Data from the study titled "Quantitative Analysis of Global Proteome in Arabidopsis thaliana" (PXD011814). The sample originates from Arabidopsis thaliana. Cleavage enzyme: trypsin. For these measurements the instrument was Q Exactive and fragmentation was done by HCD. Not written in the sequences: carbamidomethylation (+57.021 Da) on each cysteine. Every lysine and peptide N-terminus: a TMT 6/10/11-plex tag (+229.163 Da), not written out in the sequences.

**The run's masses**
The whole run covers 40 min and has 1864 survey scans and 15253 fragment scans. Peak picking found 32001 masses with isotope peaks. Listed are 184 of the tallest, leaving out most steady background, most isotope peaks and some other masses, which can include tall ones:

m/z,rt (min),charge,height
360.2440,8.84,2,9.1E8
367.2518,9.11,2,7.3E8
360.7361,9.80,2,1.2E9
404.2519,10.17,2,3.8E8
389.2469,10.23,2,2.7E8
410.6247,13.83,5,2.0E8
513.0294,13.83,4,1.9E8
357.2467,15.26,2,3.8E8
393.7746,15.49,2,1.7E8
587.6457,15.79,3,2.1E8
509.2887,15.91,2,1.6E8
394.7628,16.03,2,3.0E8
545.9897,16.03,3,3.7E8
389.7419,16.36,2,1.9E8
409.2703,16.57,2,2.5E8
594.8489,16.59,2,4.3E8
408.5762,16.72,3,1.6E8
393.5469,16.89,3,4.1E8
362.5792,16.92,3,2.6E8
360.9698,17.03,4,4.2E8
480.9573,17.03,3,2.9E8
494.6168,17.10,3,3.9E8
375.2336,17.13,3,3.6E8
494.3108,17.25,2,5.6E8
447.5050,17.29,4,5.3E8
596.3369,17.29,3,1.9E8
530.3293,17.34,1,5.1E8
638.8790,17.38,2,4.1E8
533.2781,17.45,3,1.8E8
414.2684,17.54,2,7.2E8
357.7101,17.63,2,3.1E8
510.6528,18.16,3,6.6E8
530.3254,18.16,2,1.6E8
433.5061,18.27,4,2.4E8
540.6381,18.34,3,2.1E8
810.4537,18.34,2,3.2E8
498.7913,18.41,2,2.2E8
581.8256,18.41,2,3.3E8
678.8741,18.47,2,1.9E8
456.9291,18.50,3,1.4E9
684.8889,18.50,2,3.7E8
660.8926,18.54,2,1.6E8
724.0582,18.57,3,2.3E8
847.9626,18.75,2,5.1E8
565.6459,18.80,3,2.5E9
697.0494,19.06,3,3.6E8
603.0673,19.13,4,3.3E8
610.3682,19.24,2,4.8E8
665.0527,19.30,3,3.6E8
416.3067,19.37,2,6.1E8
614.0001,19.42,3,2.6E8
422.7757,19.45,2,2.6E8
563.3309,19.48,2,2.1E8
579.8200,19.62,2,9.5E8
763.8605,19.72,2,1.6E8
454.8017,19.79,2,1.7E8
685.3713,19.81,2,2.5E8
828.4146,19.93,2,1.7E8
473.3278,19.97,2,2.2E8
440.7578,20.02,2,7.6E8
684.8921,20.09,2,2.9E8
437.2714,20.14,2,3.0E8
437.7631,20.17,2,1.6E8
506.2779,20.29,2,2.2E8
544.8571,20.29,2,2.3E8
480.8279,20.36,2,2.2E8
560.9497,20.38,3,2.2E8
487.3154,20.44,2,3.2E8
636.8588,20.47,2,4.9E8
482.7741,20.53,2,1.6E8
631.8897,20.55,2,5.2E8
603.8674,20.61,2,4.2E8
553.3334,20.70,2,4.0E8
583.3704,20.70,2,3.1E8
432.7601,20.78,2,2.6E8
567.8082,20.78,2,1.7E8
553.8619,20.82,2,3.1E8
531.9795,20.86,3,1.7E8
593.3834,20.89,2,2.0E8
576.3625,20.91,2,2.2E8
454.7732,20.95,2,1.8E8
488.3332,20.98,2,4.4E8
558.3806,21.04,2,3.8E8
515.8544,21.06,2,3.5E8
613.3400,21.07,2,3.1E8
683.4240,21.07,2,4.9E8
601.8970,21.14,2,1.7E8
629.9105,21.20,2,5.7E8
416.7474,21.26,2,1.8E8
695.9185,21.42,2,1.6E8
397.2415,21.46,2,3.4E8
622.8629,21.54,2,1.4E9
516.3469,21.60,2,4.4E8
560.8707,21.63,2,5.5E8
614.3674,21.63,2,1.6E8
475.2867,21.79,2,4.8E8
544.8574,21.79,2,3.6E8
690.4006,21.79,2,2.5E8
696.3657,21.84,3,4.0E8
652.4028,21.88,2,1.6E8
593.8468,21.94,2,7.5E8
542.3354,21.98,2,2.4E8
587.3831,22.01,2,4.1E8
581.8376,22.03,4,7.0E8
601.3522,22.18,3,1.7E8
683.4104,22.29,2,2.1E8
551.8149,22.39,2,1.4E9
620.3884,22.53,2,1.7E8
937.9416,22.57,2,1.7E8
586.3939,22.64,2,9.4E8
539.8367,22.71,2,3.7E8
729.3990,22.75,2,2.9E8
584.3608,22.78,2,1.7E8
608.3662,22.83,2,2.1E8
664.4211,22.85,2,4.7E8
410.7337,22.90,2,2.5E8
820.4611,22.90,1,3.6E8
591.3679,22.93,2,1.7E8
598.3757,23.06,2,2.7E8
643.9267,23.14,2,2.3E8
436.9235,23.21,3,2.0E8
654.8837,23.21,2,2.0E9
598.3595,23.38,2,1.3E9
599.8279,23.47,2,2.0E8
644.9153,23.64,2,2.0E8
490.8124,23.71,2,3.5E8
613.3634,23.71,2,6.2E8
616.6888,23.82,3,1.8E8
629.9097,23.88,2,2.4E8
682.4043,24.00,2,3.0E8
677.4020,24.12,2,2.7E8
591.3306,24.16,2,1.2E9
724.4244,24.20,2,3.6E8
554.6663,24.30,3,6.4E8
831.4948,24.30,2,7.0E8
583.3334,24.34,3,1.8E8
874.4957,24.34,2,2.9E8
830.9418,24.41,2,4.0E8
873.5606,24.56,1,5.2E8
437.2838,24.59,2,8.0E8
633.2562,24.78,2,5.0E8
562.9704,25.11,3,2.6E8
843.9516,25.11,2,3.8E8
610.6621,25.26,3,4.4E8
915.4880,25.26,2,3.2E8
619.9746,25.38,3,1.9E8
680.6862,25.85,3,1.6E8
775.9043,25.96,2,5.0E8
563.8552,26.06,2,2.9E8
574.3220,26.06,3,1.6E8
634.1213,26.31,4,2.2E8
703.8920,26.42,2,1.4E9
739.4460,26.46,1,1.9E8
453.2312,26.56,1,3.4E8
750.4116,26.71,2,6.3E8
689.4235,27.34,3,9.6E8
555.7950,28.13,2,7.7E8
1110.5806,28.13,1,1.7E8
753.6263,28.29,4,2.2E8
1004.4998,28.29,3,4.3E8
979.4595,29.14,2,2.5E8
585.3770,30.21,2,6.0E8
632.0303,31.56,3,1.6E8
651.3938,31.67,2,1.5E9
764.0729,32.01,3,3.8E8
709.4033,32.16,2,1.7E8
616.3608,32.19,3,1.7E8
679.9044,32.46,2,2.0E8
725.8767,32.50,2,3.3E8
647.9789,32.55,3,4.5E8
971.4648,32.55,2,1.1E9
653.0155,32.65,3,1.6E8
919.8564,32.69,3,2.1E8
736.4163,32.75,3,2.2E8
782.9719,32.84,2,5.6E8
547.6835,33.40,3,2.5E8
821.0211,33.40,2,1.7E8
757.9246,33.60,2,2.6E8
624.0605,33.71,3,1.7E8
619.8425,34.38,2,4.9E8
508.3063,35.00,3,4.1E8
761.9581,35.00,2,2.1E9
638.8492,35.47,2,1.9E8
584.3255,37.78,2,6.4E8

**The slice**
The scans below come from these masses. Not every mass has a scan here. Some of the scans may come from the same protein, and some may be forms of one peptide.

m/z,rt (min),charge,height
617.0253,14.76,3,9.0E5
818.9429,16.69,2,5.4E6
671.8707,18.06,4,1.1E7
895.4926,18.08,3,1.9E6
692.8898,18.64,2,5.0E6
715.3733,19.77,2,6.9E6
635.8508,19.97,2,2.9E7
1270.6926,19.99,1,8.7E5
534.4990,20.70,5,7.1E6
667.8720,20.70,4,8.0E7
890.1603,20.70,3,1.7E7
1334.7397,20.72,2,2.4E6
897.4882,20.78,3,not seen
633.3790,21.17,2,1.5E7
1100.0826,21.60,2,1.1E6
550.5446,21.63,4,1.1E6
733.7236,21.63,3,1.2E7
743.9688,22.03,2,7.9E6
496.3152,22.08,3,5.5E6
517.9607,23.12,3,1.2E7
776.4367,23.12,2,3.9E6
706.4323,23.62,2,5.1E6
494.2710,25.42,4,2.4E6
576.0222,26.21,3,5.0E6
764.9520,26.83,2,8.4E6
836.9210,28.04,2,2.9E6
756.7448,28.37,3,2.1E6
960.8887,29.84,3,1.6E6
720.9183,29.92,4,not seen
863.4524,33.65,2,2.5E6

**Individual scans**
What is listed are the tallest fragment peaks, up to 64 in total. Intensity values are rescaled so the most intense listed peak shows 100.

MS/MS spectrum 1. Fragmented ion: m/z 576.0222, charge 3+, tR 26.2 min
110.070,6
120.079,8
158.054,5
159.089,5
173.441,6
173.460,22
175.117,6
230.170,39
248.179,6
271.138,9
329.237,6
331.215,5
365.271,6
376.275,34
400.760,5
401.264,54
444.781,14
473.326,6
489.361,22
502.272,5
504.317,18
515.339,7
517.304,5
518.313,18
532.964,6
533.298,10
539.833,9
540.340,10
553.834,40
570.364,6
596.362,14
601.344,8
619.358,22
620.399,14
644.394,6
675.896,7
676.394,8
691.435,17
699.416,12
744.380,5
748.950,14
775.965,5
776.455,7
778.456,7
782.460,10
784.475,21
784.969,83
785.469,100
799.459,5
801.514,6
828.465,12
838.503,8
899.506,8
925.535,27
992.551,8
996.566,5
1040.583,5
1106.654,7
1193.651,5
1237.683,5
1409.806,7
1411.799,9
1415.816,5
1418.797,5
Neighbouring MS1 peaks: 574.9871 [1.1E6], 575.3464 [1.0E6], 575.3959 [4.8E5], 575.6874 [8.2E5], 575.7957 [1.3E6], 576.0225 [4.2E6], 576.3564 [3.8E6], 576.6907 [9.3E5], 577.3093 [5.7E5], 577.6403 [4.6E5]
Likeliest peptide: VKDSFAMLK (near certain, 99%)
Protein: Patellin-3 (PATL3, Q56Z59)
Annotated peaks: 120.079 imm F, 230.170 whole tag, 329.237 b1, 376.275 y1, 401.264 b3++, 444.781 b4++, 489.361 y2, 518.313 b5++, 553.834 b6++, 619.358 b7++, 620.399 y3, 675.896 b8++, 676.394 b8++ M+1, 691.435 y4, 699.416 y8++, 801.514 b3, 838.503 y5, 925.535 y6, 1106.654 b6, 1237.683 b7

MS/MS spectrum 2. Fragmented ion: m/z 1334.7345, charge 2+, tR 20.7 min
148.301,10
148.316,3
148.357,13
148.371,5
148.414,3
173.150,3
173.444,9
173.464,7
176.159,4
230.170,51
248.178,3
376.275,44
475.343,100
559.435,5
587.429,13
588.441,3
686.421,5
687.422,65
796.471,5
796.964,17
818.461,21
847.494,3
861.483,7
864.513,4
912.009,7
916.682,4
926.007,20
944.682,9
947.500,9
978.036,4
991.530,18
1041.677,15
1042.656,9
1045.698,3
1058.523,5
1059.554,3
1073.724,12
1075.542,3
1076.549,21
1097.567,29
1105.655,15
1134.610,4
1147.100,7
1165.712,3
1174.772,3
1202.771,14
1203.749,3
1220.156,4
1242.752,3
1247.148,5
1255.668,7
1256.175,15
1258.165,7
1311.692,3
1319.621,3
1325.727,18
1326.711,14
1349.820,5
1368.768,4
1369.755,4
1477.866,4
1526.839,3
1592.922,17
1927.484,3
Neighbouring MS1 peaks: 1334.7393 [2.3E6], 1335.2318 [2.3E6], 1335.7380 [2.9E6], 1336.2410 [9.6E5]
Likeliest peptide: KKEEFQDEEMPDVK (near certain, 99%)
Protein: Probable ATP synthase 24 kDa subunit, mitochondrial (At2g21870, Q9SJ12)
Annotated peaks: 230.170 whole tag, 376.275 y1, 475.343 y2, 559.435 a1, 587.429 b1, 687.422 y4, 796.964 b7++, 818.461 y5, 861.483 b8++, 916.682 a2, 926.007 b9++, 944.682 b2, 947.500 y6, 991.530 b10++, 1073.724 b3, 1076.549 y7, 1097.567 b12++, 1147.100 b13++, 1174.772 a4, 1202.771 b4, 1319.621 y9, 1325.727 prec-H2O++, 1592.922 b7

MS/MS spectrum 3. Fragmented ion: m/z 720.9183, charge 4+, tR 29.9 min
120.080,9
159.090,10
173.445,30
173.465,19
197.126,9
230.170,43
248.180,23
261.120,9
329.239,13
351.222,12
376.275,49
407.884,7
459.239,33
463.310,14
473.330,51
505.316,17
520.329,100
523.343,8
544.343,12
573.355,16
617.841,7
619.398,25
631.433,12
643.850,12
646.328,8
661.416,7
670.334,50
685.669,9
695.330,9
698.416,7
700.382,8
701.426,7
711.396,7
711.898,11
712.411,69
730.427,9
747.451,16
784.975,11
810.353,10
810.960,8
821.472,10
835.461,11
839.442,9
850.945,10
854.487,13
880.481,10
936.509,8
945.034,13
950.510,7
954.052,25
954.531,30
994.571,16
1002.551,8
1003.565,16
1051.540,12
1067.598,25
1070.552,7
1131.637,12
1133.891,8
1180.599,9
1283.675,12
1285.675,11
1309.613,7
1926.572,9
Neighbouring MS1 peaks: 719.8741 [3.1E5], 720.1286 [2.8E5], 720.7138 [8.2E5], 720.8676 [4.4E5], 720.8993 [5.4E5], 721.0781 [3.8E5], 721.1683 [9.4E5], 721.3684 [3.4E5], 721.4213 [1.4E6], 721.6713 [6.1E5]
Likeliest peptide: NDPNPLWKPVSLSVQQVGSK (near certain, 99%)
Protein: Protein BONZAI 2 (BON2, Q5S1W2)
Annotated peaks: 159.090 imm W, 197.126 int(PV), 230.170 whole tag, 376.275 y1, 459.239 b2, 463.310 y2, 520.329 y3, 544.343 int(WK), 619.398 y4, 670.334 b4, 712.411 b8++, 730.427 y5-NH3, 747.451 y5, 880.481 b6, 945.034 b13-H2O++, 954.052 b13++, 994.571 b14-H2O++, 1003.565 b14++, 1067.598 b15++, 1131.637 b16++

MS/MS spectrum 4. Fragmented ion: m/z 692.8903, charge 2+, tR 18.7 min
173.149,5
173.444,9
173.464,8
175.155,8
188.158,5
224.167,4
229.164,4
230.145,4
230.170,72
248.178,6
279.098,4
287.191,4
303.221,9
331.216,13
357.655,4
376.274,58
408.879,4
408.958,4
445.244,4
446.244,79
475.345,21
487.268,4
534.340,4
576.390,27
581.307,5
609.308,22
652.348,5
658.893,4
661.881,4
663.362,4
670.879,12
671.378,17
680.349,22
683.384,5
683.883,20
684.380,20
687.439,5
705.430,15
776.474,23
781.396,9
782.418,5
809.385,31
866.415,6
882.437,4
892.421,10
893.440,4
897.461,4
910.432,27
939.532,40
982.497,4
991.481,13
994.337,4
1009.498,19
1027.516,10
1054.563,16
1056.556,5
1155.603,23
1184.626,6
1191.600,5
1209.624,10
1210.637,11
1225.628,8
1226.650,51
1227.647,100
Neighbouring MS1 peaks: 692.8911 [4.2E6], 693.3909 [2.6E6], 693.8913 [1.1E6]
Likeliest peptide: TDYAETVK (near certain, 99%)
Protein: Tocopherol cyclase, chloroplastic (VTE1, Q94FY7)
Annotated peaks: 230.170 whole tag, 279.098 int(DY), 303.221 a1, 331.216 b1, 376.274 y1, 446.244 b2, 475.345 y2, 576.390 y3, 581.307 a3, 609.308 b3, 652.348 a4, 680.349 b4, 683.883 prec-H2O++, 684.380 prec-NH3++, 705.430 y4, 776.474 y5, 781.396 a5, 809.385 b5, 882.437 a6, 892.421 b6-H2O, 910.432 b6, 939.532 y6, 991.481 b7-H2O, 1009.498 b7, 1054.563 y7

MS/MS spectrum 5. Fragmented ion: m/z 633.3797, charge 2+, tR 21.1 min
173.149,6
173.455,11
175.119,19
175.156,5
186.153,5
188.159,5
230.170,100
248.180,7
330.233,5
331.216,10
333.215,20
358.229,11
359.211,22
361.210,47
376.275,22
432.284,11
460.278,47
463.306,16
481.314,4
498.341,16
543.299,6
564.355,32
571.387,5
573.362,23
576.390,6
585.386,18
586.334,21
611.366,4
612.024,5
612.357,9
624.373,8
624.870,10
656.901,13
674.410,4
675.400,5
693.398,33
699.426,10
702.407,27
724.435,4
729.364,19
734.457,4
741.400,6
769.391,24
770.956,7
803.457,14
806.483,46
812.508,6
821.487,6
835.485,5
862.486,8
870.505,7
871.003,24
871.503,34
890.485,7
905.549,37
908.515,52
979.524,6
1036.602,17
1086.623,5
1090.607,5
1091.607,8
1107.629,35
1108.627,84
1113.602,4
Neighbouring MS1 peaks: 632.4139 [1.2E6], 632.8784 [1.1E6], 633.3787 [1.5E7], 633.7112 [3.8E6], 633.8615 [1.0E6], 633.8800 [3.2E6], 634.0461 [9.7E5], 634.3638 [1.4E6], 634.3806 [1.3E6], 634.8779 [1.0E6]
Likeliest peptide: MVIETSK (near certain, 99%)
Protein: Bifunctional 3-dehydroquinate dehydratase/shikimate dehydrogenase, chloroplastic (EMB3004, Q9SQT8)
Annotated peaks: 230.170 whole tag, 333.215 a1, 361.210 b1, 376.275 y1, 432.284 a2, 460.278 b2, 463.306 y2, 564.355 y3, 573.362 b3, 624.373 prec-H2O++, 624.870 prec-NH3++, 674.410 a4, 693.398 y4, 702.407 b4, 803.457 b5, 806.483 y5, 862.486 a6, 890.485 b6, 905.549 y6

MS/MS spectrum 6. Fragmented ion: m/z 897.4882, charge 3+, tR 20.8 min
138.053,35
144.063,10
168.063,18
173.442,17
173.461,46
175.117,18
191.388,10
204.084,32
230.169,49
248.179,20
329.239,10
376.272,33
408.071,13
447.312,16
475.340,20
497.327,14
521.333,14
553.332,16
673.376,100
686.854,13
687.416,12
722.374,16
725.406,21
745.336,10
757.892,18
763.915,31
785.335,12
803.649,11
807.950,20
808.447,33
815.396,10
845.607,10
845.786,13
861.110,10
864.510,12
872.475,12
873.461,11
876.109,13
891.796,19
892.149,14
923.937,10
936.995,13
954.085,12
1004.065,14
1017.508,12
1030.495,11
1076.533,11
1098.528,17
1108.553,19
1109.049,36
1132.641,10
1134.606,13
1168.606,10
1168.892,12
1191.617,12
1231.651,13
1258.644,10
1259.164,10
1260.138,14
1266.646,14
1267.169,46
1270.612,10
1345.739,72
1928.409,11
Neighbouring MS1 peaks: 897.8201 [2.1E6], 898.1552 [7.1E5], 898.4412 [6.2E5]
Likeliest peptide: KKEEFQDEEMPDVK with a sodium ion in place of a proton (+21.982 Da); the site is not settled (toss-up, 40%) / none of these (toss-up, 60%)
Protein: Probable ATP synthase 24 kDa subunit, mitochondrial (At2g21870, Q9SJ12), if the peptide is right
Annotated peaks: 230.169 whole tag, 376.272 y1, 475.340 y2, 687.416 y4, 807.950 b7++, 808.447 b7++ M+1, 872.475 b8++, 891.796 prec-NH3+++, 936.995 b9++, 1076.533 y7, 1108.553 b12++, 1109.049 b12++ M+1

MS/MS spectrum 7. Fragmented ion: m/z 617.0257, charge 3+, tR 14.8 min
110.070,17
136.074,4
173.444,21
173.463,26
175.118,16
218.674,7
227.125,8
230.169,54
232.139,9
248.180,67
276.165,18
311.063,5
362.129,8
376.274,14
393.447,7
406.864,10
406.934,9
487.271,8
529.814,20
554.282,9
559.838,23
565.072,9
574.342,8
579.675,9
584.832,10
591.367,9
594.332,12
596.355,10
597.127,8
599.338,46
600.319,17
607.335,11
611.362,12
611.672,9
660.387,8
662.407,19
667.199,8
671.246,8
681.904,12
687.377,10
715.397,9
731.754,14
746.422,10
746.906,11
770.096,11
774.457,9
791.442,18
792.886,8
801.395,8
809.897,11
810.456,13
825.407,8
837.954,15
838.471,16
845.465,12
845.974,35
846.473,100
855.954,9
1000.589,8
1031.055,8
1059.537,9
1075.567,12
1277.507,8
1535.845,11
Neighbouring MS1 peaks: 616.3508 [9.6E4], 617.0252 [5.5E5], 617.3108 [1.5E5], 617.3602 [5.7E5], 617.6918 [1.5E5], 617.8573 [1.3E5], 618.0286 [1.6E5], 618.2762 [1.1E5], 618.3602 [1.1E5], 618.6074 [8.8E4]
Likeliest peptide: QEVKDEASQK (very likely, 90%)
Protein: Patellin-3 (PATL3, Q56Z59)
Annotated peaks: 230.169 whole tag, 376.274 y1, 487.271 b2, 529.814 b5++, 574.342 y3-NH3, 591.367 y3, 594.332 b6++, 662.407 y4, 681.904 y8++, 746.422 y9++, 791.442 y5

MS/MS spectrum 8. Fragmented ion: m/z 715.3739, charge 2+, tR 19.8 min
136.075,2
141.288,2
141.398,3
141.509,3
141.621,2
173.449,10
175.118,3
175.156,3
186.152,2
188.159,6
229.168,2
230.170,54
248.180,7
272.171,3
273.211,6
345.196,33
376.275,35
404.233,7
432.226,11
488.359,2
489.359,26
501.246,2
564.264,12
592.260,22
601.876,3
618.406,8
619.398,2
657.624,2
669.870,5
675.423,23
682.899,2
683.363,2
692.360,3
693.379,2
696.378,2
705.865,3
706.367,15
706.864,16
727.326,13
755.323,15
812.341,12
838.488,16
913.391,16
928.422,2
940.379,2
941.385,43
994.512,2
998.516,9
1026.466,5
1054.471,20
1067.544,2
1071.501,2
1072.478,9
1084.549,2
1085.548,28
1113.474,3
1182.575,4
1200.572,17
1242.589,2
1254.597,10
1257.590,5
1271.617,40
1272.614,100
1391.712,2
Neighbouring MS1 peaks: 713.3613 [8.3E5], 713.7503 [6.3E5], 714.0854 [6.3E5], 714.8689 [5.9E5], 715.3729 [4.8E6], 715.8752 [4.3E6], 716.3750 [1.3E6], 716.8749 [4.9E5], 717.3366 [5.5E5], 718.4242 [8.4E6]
Likeliest peptide: DSCYGELK (near certain, 99%)
Protein: Tocopherol cyclase, chloroplastic (VTE1, Q94FY7)
Annotated peaks: 136.075 imm Y, 230.170 whole tag, 345.196 b1, 376.275 y1, 404.233 a2, 432.226 b2, 489.359 y2, 564.264 a3, 592.260 b3, 618.406 y3, 675.423 y4, 706.367 prec-H2O++, 706.864 prec-NH3++, 727.326 a4, 755.323 b4, 812.341 b5, 838.488 y5, 913.391 a6, 941.385 b6, 998.516 y6, 1054.471 b7, 1067.544 y7-H2O, 1085.548 y7

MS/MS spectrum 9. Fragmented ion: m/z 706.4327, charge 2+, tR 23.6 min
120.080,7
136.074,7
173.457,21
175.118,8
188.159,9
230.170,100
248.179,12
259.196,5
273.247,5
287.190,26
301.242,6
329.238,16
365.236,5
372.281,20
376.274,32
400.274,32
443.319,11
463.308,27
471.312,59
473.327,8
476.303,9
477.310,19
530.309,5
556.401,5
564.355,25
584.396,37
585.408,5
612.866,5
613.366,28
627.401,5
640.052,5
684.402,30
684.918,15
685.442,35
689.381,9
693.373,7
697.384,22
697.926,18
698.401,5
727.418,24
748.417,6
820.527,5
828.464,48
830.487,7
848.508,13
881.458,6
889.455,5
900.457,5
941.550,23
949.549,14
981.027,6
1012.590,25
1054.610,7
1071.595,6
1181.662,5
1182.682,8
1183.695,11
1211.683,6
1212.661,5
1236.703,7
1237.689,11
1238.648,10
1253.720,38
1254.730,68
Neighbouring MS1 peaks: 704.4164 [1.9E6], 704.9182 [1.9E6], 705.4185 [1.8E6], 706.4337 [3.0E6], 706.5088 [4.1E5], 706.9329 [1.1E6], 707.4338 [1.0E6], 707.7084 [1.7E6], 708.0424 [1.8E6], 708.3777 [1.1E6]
Likeliest peptide: GLAITYTSK (near certain, 99%)
Protein: Beta-fructofuranosidase, insoluble isoenzyme CWINV1 (CWINV1, Q43866)
Annotated peaks: 136.074 imm Y, 230.170 whole tag, 259.196 a1, 287.190 b1, 372.281 a2, 376.274 y1, 400.274 b2, 443.319 a3, 463.308 y2, 471.312 b3, 556.401 a4, 564.355 y3, 584.396 b4, 685.442 b5, 727.418 y4, 828.464 y5, 830.487 b6-H2O, 848.508 b6, 941.550 y6, 949.549 b7, 1012.590 y7

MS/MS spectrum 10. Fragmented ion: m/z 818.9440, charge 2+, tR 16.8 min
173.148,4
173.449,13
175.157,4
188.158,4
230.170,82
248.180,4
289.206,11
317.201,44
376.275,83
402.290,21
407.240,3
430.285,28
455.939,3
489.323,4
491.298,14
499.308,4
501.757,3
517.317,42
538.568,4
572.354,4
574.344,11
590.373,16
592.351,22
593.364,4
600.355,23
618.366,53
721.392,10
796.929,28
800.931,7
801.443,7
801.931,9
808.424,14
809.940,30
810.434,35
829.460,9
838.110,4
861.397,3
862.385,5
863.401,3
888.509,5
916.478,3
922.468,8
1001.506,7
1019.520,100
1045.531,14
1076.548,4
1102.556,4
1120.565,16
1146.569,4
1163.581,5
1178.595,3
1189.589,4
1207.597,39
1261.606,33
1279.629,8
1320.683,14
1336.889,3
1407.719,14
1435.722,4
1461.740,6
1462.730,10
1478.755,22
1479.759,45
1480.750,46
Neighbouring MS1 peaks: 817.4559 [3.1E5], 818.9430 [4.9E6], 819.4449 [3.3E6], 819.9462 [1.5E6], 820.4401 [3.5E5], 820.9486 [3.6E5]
Likeliest peptide: SISTPNSETDK (near certain, 99%)
Protein: Tocopherol cyclase, chloroplastic (VTE1, Q94FY7)
Annotated peaks: 230.170 whole tag, 289.206 a1, 317.201 b1, 376.275 y1, 402.290 a2, 430.285 b2, 489.323 a3, 491.298 y2, 499.308 b3-H2O, 517.317 b3, 574.344 y3-H2O, 590.373 a4, 592.351 y3, 600.355 b4-H2O, 618.366 b4, 721.392 y4, 808.424 y5, 809.940 prec-H2O++, 810.434 prec-NH3++, 829.460 b6, 922.468 y6, 1001.506 y7-H2O, 1019.520 y7, 1045.531 b8, 1102.556 y8-H2O, 1120.565 y8, 1189.589 y9-H2O, 1207.597 y9, 1261.606 b10, 1320.683 y10

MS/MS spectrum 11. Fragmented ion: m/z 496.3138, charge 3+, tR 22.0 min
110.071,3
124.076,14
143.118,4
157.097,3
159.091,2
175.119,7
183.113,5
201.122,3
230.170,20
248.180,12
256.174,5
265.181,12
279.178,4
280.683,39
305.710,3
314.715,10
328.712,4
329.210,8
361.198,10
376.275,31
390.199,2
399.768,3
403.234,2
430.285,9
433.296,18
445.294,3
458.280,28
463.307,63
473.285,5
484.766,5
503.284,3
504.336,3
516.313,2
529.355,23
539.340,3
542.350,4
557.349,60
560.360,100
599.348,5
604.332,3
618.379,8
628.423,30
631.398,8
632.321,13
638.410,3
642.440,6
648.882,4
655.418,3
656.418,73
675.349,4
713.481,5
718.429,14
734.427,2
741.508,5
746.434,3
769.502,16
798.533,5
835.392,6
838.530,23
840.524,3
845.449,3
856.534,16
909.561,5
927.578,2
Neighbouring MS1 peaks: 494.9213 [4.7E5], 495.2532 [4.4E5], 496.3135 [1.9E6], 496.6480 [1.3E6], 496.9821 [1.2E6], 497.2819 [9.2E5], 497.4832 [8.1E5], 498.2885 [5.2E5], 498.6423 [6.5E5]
Likeliest peptide: TVVVIGAGGAGK (very likely, 90%)
Protein: Bifunctional 3-dehydroquinate dehydratase/shikimate dehydrogenase, chloroplastic (EMB3004, Q9SQT8)
Annotated peaks: 230.170 whole tag, 376.275 y1, 430.285 b2, 433.296 y2, 504.336 y3, 529.355 b3, 618.379 y5, 628.423 b4, 741.508 b5, 746.434 y7, 798.533 b6

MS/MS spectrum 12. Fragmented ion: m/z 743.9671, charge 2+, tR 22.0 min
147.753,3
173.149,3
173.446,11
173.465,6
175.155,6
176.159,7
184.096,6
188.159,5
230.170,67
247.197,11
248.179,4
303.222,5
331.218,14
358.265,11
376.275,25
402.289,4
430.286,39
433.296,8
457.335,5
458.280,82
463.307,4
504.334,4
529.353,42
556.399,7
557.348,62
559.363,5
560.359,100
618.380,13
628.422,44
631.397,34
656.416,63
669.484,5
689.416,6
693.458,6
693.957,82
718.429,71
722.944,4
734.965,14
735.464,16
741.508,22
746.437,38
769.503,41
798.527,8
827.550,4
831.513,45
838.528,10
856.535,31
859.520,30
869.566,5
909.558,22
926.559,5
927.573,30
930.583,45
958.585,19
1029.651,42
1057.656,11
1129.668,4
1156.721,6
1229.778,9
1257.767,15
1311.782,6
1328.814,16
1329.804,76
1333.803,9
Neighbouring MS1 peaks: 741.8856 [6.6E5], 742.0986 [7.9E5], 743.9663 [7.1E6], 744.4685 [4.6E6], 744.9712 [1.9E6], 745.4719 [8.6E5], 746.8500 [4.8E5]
The same neutral mass as scan 11, in a different charge state and at about the same time. Recurring here: scan 11's b4, b5, b6, y1, y2, y3, y5 and y7.
Likeliest peptide: TVVVIGAGGAGK (very likely, 90%)
Protein: Bifunctional 3-dehydroquinate dehydratase/shikimate dehydrogenase, chloroplastic (EMB3004, Q9SQT8)
Annotated peaks: 230.170 whole tag, 303.222 a1, 331.218 b1, 358.265 y1-H2O, 376.275 y1, 402.289 a2, 430.286 b2, 433.296 y2, 504.334 y3, 529.353 b3, 618.380 y5, 628.422 b4, 689.416 y6, 734.965 prec-H2O++, 735.464 prec-NH3++, 741.508 b5, 746.437 y7, 798.527 b6, 859.520 y8, 869.566 b7, 958.585 y9, 1057.656 y10, 1156.721 y11

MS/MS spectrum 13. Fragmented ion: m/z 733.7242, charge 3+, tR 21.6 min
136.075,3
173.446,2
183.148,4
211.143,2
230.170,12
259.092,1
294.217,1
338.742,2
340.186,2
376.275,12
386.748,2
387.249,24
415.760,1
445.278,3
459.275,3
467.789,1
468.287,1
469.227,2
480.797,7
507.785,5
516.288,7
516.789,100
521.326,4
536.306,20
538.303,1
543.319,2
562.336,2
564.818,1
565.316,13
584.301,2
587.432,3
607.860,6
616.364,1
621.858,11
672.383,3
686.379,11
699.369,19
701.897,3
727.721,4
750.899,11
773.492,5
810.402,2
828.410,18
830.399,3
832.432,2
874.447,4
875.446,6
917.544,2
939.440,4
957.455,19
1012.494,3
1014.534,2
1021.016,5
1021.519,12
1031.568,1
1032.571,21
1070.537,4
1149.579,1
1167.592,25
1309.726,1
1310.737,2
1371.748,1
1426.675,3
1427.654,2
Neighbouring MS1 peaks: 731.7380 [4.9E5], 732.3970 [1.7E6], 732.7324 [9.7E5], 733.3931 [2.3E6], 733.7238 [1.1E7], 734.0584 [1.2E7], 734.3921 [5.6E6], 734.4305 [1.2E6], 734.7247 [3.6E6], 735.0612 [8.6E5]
Likeliest peptide: KADGSDPLEEYCK (near certain, 99%)
Protein: Calvin cycle protein CP12-2, chloroplastic (CP12-2, Q9LZP9)
Annotated peaks: 136.075 imm Y, 183.148 int(PL-CO), 211.143 int(PL), 230.170 whole tag, 259.092 int(EE), 294.217 b1++, 340.186 int(PLE), 376.275 y1, 387.249 b3++, 415.760 b4++, 459.275 b5++, 469.227 int(PLEE), 507.785 b6-H2O++, 516.789 b6++, 536.306 y2, 565.316 b7++, 584.301 y7++, 587.432 b1, 621.858 b8++, 686.379 b9++, 699.369 y3, 727.721 prec-H2O+++, 750.899 b10++, 773.492 b3, 810.402 y4-H2O, 828.410 y4, 832.432 b11++, 917.544 b5, 939.440 y5-H2O, 957.455 y5, 1032.571 b6, 1070.537 y6, 1149.579 y7-H2O, 1167.592 y7, 1371.748 b9, 1426.675 y10

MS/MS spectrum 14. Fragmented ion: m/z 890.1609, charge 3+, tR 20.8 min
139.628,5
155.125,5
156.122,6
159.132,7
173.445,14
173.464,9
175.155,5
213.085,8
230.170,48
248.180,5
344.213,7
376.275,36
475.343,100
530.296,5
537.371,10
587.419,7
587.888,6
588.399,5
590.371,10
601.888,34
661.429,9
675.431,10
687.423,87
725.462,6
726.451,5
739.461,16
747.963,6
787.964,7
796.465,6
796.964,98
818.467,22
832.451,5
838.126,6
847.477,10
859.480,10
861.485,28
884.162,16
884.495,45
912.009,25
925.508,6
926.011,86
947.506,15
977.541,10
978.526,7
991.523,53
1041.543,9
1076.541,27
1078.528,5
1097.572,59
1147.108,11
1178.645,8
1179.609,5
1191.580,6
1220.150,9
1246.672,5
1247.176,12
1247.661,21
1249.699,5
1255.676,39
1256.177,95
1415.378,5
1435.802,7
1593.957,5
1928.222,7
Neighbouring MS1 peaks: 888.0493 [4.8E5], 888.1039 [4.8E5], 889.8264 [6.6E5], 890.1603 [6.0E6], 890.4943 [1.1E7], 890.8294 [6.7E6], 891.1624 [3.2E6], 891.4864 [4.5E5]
Same neutral mass as scan 2, in a different charge state and at about the same time. The peaks in common include scan 2's b12++, b13++, y1, y2, y4, y5, y6 and y7.
Likeliest peptide: KKEEFQDEEMPDVK (near certain, 99%)
Protein: Probable ATP synthase 24 kDa subunit, mitochondrial (At2g21870, Q9SJ12)
Annotated peaks: 213.085 int(PD), 230.170 whole tag, 344.213 y4++, 376.275 y1, 475.343 y2, 537.371 b3++, 587.419 b1, 590.371 y3, 601.888 b4++, 675.431 b5++, 687.423 y4, 739.461 b6++, 787.964 b7-H2O++, 796.964 b7++, 818.467 y5, 861.485 b8++, 884.162 prec-H2O+++, 884.495 prec-NH3+++, 926.011 b9++, 947.506 y6, 991.523 b10++, 1041.543 y13++, 1076.541 y7, 1097.572 b12++, 1147.108 b13++, 1191.580 y8

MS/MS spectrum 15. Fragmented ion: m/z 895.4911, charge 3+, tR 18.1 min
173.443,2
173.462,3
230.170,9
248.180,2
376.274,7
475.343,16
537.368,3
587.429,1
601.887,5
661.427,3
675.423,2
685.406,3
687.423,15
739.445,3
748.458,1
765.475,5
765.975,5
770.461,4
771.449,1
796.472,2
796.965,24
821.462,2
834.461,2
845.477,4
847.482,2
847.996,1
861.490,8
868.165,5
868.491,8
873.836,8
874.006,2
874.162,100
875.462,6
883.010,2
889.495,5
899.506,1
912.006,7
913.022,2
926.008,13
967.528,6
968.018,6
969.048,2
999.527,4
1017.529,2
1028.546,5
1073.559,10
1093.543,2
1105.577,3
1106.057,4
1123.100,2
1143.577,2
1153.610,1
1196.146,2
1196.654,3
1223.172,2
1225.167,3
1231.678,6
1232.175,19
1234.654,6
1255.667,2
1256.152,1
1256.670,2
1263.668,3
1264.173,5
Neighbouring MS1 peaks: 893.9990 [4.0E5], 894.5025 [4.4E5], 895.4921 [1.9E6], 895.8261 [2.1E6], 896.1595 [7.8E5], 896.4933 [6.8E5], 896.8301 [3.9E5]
Relative to scan 14, this peptide measures about 15.99 Da heavier. The peaks in common include scan 14's b5++, b6++, b7++, b8++, b9++, y1, y2 and y4. Shifted by that mass, divided by the ion's charge: that scan's b10++ to 999.527, b12++ to 1105.577, y5 to 834.461.
Likeliest peptide: KKEEFQDEEM[Oxidation]PDVK (near certain, 99%)
Protein: Probable ATP synthase 24 kDa subunit, mitochondrial (At2g21870, Q9SJ12)
Annotated peaks: 230.170 whole tag, 376.274 y1, 475.343 y2, 537.368 b3++, 587.429 b1, 601.887 b4++, 675.423 b5++, 687.423 y4, 739.445 b6++, 770.461 y5-CH4SO, 796.965 b7++, 834.461 y5, 861.490 b8++, 874.162 prec-CH4SO+++, 889.495 prec-H2O+++, 899.506 y6-CH4SO, 926.008 b9++, 999.527 b10++, 1028.546 y7-CH4SO, 1105.577 b12++, 1143.577 y8-CH4SO

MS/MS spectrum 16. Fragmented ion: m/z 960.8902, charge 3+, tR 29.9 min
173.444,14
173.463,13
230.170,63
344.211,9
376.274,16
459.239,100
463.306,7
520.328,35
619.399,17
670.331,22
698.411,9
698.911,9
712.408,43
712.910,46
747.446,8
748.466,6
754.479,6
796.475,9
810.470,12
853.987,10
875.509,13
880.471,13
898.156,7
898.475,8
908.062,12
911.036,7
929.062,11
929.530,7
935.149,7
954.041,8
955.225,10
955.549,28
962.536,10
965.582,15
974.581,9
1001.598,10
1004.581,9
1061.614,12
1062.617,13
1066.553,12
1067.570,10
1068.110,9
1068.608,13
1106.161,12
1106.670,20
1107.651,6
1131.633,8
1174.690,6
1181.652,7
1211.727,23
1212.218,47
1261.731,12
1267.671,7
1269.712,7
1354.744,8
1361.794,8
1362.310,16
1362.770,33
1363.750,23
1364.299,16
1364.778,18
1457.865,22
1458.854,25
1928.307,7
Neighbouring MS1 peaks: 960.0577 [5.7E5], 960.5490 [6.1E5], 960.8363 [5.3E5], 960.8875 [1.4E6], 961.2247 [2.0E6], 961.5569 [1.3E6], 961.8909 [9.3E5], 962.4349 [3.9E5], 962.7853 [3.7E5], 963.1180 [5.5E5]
Same neutral mass as scan 3, at another charge and at about the same time. Shared peaks include scan 3's b8++, b13++, b16++, y1, y2, y3, y4 and y5.
Likeliest peptide: NDPNPLWKPVSLSVQQVGSK (near certain, 99%)
Protein: Protein BONZAI 2 (BON2, Q5S1W2)
Annotated peaks: 230.170 whole tag, 344.211 b1, 376.274 y1, 459.239 b2, 463.306 y2, 520.328 y3, 619.399 y4, 670.331 b4, 712.408 b8++, 712.910 b8++ M+1, 747.446 y5, 754.479 int(PLWK), 810.470 b10++, 853.987 b11++, 875.509 y6, 880.471 b6, 908.062 y13++, 954.041 b13++, 955.225 prec-NH3+++, 965.582 int(PNPLWK), 974.581 y7, 1061.614 y8, 1062.617 y8 M+1, 1066.553 b7, 1106.161 y16++, 1106.670 y16++ M+1, 1131.633 b16++, 1174.690 y9, 1211.727 y18++, 1261.731 y10, 1457.865 y12

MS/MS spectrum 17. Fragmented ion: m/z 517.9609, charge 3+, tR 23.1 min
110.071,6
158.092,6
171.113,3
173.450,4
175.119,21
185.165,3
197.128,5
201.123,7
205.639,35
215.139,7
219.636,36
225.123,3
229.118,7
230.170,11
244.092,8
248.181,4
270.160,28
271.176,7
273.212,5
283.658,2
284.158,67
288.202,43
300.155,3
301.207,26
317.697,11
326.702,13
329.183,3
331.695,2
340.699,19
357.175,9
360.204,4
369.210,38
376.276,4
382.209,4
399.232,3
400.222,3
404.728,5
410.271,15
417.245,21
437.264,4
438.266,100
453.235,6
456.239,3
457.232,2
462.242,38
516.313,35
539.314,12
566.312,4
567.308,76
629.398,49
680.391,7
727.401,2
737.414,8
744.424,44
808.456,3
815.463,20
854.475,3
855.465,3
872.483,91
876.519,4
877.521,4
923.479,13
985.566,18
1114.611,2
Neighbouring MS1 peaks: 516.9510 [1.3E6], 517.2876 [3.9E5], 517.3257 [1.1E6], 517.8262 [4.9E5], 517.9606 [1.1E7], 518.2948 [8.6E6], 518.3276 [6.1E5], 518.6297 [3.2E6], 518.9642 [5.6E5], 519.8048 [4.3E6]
Likeliest peptide: AHELGADLVEIR (near certain, 99%)
Protein: Bifunctional 3-dehydroquinate dehydratase/shikimate dehydrogenase, chloroplastic (EMB3004, Q9SQT8)
Annotated peaks: 110.071 imm H, 158.092 y1-NH3, 171.113 int(LG), 175.119 y1, 201.123 int(DL-CO), 219.636 b2++, 229.118 int(DL), 230.170 whole tag, 244.092 int(GAD), 271.176 y2-NH3, 273.212 a1, 284.158 b3++, 288.202 y2, 300.155 int(ELG), 301.207 b1, 331.695 b4-H2O++, 340.699 b4++, 357.175 int(LGAD), 360.204 b5-H2O++, 369.210 b5++, 399.232 y3-H2O, 400.222 y3-NH3, 404.728 b6++, 410.271 a2, 417.245 y3, 438.266 b2, 453.235 b7-H2O++, 457.232 int(DLVE), 462.242 b7++, 516.313 y4, 539.314 a3, 567.308 b3, 629.398 y5, 680.391 b4, 727.401 y6-NH3, 737.414 b5, 744.424 y6, 808.456 b6, 815.463 y7, 854.475 y8-H2O, 872.483 y8, 923.479 b7, 985.566 y9, 1114.611 y10

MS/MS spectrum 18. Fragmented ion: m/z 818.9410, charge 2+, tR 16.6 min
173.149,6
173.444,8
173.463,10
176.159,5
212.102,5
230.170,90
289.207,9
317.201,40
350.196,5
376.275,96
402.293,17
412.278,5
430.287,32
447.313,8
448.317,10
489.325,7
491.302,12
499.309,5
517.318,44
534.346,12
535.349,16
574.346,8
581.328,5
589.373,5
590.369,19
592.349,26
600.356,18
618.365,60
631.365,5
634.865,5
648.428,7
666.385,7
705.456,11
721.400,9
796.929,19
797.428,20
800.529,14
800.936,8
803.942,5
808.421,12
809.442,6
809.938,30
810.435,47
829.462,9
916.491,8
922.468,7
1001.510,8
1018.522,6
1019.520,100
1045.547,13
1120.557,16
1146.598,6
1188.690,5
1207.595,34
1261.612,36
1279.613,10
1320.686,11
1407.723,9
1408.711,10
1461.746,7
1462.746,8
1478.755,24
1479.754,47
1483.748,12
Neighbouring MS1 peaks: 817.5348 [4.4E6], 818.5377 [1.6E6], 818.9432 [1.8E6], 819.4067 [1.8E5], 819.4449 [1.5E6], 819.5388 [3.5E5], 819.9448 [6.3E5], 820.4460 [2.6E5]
The same precursor as scan 10 and at about the same time. The peaks in common include scan 10's y3, y4, y5, y6, y7, y8, y9 and y10.
Likeliest peptide: SISTPNSETDK (near certain, 99%)
Protein: Tocopherol cyclase, chloroplastic (VTE1, Q94FY7)
Annotated peaks: 212.102 int(PN), 230.170 whole tag, 289.207 a1, 317.201 b1, 376.275 y1, 402.293 a2, 412.278 b2-H2O, 430.287 b2, 489.325 a3, 491.302 y2, 499.309 b3-H2O, 517.318 b3, 574.346 y3-H2O, 590.369 a4, 592.349 y3, 600.356 b4-H2O, 618.365 b4, 721.400 y4, 808.421 y5, 809.938 prec-H2O++, 810.435 prec-NH3++, 829.462 b6, 916.491 b7, 922.468 y6, 1001.510 y7-H2O, 1019.520 y7, 1045.547 b8, 1120.557 y8, 1146.598 b9, 1207.595 y9, 1261.612 b10, 1320.686 y10

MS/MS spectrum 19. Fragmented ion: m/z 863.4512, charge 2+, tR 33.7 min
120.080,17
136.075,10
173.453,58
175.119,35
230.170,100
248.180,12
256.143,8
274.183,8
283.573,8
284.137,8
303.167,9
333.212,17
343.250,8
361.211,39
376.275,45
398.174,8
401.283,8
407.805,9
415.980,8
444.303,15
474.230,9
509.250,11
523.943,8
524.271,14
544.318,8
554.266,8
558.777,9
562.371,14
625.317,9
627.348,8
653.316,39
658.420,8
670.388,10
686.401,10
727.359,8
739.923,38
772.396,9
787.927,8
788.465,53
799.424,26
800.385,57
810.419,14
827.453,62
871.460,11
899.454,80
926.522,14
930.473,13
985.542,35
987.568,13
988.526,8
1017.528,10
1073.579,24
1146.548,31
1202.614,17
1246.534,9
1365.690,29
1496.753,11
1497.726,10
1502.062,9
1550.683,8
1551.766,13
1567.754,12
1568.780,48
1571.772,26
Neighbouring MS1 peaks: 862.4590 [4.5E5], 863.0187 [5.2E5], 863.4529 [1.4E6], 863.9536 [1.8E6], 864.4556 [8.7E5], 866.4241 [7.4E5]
Likeliest peptide: MYEFVPWNGVVR (near certain, 99%)
Protein: Tocopherol cyclase, chloroplastic (VTE1, Q94FY7)
Annotated peaks: 120.080 imm F, 136.075 imm Y, 175.119 y1, 230.170 whole tag, 274.183 y2, 333.212 a1, 361.211 b1, 524.271 b2, 544.318 y5, 625.317 a3, 653.316 b3, 800.385 b4, 810.419 y7-NH3, 827.453 y7, 871.460 a5, 899.454 b5, 926.522 y8, 1073.579 y9, 1202.614 y10, 1365.690 y11, 1551.766 b11

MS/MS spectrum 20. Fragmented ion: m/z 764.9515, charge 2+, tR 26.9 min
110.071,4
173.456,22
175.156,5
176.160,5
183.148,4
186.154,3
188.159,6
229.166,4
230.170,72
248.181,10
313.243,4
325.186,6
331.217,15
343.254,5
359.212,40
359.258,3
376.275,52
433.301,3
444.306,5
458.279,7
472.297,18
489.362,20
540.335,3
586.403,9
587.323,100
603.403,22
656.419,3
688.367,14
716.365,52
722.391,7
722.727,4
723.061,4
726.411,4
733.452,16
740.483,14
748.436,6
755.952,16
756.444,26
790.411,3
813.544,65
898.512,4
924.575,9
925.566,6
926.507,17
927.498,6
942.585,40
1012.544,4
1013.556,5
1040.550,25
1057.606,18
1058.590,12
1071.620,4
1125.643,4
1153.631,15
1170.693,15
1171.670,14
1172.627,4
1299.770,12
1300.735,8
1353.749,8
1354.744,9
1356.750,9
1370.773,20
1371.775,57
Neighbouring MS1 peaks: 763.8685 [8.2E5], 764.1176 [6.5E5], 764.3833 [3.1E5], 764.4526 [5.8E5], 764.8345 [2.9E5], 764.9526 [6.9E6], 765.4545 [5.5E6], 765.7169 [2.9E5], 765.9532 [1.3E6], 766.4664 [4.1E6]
Likeliest peptide: ELDEPLNLK (near certain, 99%)
Protein: Calnexin homolog 1 (CNX1, P29402)
Annotated peaks: 230.170 whole tag, 325.186 int(PLN), 331.217 a1, 359.212 b1, 376.275 y1, 444.306 a2, 472.297 b2, 489.362 y2, 587.323 b3, 603.403 y3, 688.367 a4, 716.365 b4, 755.952 prec-H2O++, 756.444 prec-NH3++, 813.544 y5, 898.512 a6, 924.575 y6-H2O, 925.566 y6-NH3, 926.507 b6, 942.585 y6, 1040.550 b7, 1057.606 y7, 1125.643 a8, 1153.631 b8, 1170.693 y8

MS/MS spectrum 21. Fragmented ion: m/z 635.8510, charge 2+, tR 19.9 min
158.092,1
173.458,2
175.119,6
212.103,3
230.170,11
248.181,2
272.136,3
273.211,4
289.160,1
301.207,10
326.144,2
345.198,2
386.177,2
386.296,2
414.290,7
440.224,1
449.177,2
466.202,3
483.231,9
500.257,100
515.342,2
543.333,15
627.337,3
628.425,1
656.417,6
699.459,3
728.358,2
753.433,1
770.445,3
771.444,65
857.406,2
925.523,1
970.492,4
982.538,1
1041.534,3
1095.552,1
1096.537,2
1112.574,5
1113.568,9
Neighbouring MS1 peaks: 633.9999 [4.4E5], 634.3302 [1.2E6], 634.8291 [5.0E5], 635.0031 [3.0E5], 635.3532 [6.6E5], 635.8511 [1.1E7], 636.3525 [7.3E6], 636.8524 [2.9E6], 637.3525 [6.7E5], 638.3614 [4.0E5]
Likeliest peptide: ALEIDPNNR (near certain, 99%)
Protein: Peptidyl-prolyl cis-trans isomerase FKBP62 (FKBP62, Q38931)
Annotated peaks: 158.092 y1-NH3, 175.119 y1, 212.103 int(PN), 230.170 whole tag, 272.136 y2-NH3, 273.211 a1, 289.160 y2, 301.207 b1, 326.144 int(PNN), 386.177 y3-NH3, 386.296 a2, 414.290 b2, 483.231 y4-NH3, 500.257 y4, 515.342 a3, 543.333 b3, 627.337 prec-NH3++, 628.425 a4, 656.417 b4, 753.433 b5-H2O, 771.444 b5, 857.406 y7, 970.492 y8, 982.538 b7

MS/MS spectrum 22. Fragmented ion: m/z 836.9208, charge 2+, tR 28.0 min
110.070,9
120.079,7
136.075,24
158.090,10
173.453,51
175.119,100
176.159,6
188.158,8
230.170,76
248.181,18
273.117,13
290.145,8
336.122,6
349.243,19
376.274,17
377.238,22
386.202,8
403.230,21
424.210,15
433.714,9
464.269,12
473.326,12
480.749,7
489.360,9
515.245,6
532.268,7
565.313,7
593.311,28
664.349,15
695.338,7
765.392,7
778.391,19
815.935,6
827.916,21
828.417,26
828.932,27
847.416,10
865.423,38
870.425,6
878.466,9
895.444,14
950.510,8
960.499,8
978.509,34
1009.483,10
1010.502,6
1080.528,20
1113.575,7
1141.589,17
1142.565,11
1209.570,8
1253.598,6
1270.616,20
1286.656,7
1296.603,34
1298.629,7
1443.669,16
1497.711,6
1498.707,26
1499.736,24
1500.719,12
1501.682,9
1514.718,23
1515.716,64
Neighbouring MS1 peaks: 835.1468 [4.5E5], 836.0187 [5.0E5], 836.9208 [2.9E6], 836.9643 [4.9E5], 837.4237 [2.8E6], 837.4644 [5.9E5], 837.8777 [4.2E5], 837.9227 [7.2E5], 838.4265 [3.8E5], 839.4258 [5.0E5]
Likeliest peptide: FSEANSLYELDR (near certain, 99%)
Protein: Protein KTI12 homolog (KTI12, Q9LMH0)
Annotated peaks: 120.079 imm F, 136.075 imm Y, 158.090 y1-NH3, 175.119 y1, 230.170 whole tag, 273.117 y2-NH3, 290.145 y2, 349.243 a1, 377.238 b1, 386.202 y3-NH3, 403.230 y3, 464.269 b2, 515.245 y4-NH3, 532.268 y4, 565.313 a3, 593.311 b3, 664.349 b4, 695.338 y5, 778.391 b5, 827.916 prec-H2O++, 828.417 prec-H2O++ M+1, 847.416 b6-H2O, 865.423 b6, 895.444 y7, 950.510 a7, 960.499 b7-H2O, 978.509 b7, 1009.483 y8, 1080.528 y9, 1209.570 y10, 1253.598 b9-NH3, 1270.616 b9, 1296.603 y11, 1498.707 b11

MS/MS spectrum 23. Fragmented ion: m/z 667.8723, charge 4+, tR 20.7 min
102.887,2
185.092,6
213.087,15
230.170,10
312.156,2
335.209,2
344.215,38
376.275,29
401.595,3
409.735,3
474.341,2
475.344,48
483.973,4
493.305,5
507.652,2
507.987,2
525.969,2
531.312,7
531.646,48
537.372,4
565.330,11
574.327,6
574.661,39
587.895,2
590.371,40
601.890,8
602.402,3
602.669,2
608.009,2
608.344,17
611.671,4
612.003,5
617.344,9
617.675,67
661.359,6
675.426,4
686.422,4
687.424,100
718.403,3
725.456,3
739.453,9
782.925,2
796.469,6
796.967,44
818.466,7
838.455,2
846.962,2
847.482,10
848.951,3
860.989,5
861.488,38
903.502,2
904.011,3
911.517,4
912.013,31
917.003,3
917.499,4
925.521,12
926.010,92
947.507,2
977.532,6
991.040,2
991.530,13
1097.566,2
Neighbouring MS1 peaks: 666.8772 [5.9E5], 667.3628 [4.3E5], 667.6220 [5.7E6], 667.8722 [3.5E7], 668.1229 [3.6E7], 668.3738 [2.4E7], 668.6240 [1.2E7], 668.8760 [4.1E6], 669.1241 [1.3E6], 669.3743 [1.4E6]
Same neutral mass as scan 14, in a different charge state and at about the same time. Recurring here: that scan's b12++, y1, y2, y3, y4, y4++, y5 and y6.
Likeliest peptide: KKEEFQDEEMPDVK (near certain, 99%)
Protein: Probable ATP synthase 24 kDa subunit, mitochondrial (At2g21870, Q9SJ12)
Annotated peaks: 185.092 int(PD-CO), 213.087 int(PD), 230.170 whole tag, 312.156 int(PDV), 335.209 y4-H2O++, 344.215 y4++, 376.275 y1, 401.595 b4+++, 409.735 y5++, 475.344 y2, 493.305 b6+++, 531.646 b7+++, 537.372 b3++, 574.661 b8+++, 590.371 y3, 601.890 b4++, 617.675 b9+++, 661.359 b10+++, 675.426 b5++, 687.424 y4, 739.453 b6++, 796.967 b7++, 818.466 y5, 861.488 b8++, 917.003 b9-H2O++, 917.499 b9-NH3++, 926.010 b9++, 947.507 y6, 991.530 b10++, 1097.566 b12++

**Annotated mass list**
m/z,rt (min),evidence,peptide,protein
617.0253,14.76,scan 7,QEVKDEASQK,PATL3
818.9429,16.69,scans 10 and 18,SISTPNSETDK,VTE1
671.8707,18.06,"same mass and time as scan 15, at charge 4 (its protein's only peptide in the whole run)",KKEEFQDEEM[Oxidation]PDVK,At2g21870 (rests on one peptide)
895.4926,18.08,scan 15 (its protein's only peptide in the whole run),KKEEFQDEEM[Oxidation]PDVK,At2g21870 (rests on one peptide)
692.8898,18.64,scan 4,TDYAETVK,VTE1
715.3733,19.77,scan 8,DSCYGELK,VTE1
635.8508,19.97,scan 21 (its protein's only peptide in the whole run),ALEIDPNNR,FKBP62 (rests on one peptide)
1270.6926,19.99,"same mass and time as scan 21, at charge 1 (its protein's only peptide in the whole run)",ALEIDPNNR,FKBP62 (rests on one peptide)
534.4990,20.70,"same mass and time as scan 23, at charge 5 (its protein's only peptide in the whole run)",KKEEFQDEEMPDVK,At2g21870 (rests on one peptide)
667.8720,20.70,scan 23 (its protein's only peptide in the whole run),KKEEFQDEEMPDVK,At2g21870 (rests on one peptide)
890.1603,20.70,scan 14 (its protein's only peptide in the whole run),KKEEFQDEEMPDVK,At2g21870 (rests on one peptide)
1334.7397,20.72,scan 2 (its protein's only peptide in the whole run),KKEEFQDEEMPDVK,At2g21870 (rests on one peptide)
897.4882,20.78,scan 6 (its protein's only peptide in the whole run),"KKEEFQDEEMPDVK plus a sodium ion in place of a proton (+21.982 Da), site not determined (only a guess)","At2g21870, if the peptide is right (rests on one peptide)"
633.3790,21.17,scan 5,MVIETSK,EMB3004
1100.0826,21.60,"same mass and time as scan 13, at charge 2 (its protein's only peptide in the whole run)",KADGSDPLEEYCK,CP12-2 (rests on one peptide)
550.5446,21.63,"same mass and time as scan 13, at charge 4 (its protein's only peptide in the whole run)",KADGSDPLEEYCK,CP12-2 (rests on one peptide)
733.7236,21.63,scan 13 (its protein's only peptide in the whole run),KADGSDPLEEYCK,CP12-2 (rests on one peptide)
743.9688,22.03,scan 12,TVVVIGAGGAGK,EMB3004
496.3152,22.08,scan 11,TVVVIGAGGAGK,EMB3004
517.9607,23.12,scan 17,AHELGADLVEIR,EMB3004
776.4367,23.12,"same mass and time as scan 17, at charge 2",AHELGADLVEIR,EMB3004
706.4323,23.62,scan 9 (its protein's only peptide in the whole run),GLAITYTSK,CWINV1 (rests on one peptide)
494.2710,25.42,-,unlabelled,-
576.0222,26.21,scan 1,VKDSFAMLK,PATL3
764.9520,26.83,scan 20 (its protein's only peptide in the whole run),ELDEPLNLK,CNX1 (rests on one peptide)
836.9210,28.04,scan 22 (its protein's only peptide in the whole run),FSEANSLYELDR,KTI12 (rests on one peptide)
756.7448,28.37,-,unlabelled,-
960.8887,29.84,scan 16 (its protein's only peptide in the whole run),NDPNPLWKPVSLSVQQVGSK,BON2 (rests on one peptide)
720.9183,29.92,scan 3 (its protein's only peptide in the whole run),NDPNPLWKPVSLSVQQVGSK,BON2 (rests on one peptide)
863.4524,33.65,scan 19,MYEFVPWNGVVR,VTE1

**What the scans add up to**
- Scans 1 and 7: 2 peptides of Patellin-3 (PATL3, Q56Z59). These scans cover residues 83-92 and 178-186 of its 490 residues.
- Scans 4, 8, 10, 18 and 19: 4 peptides of Tocopherol cyclase, chloroplastic (VTE1, Q94FY7). These scans cover residues 49-59, 216-223, 349-360 and 408-415 of its 488 residues.
- Scans 5, 11, 12 and 17: 3 peptides of Bifunctional 3-dehydroquinate dehydratase/shikimate dehydrogenase, chloroplastic (EMB3004, Q9SQT8). These scans cover residues 108-126 and 455-466 of its 603 residues.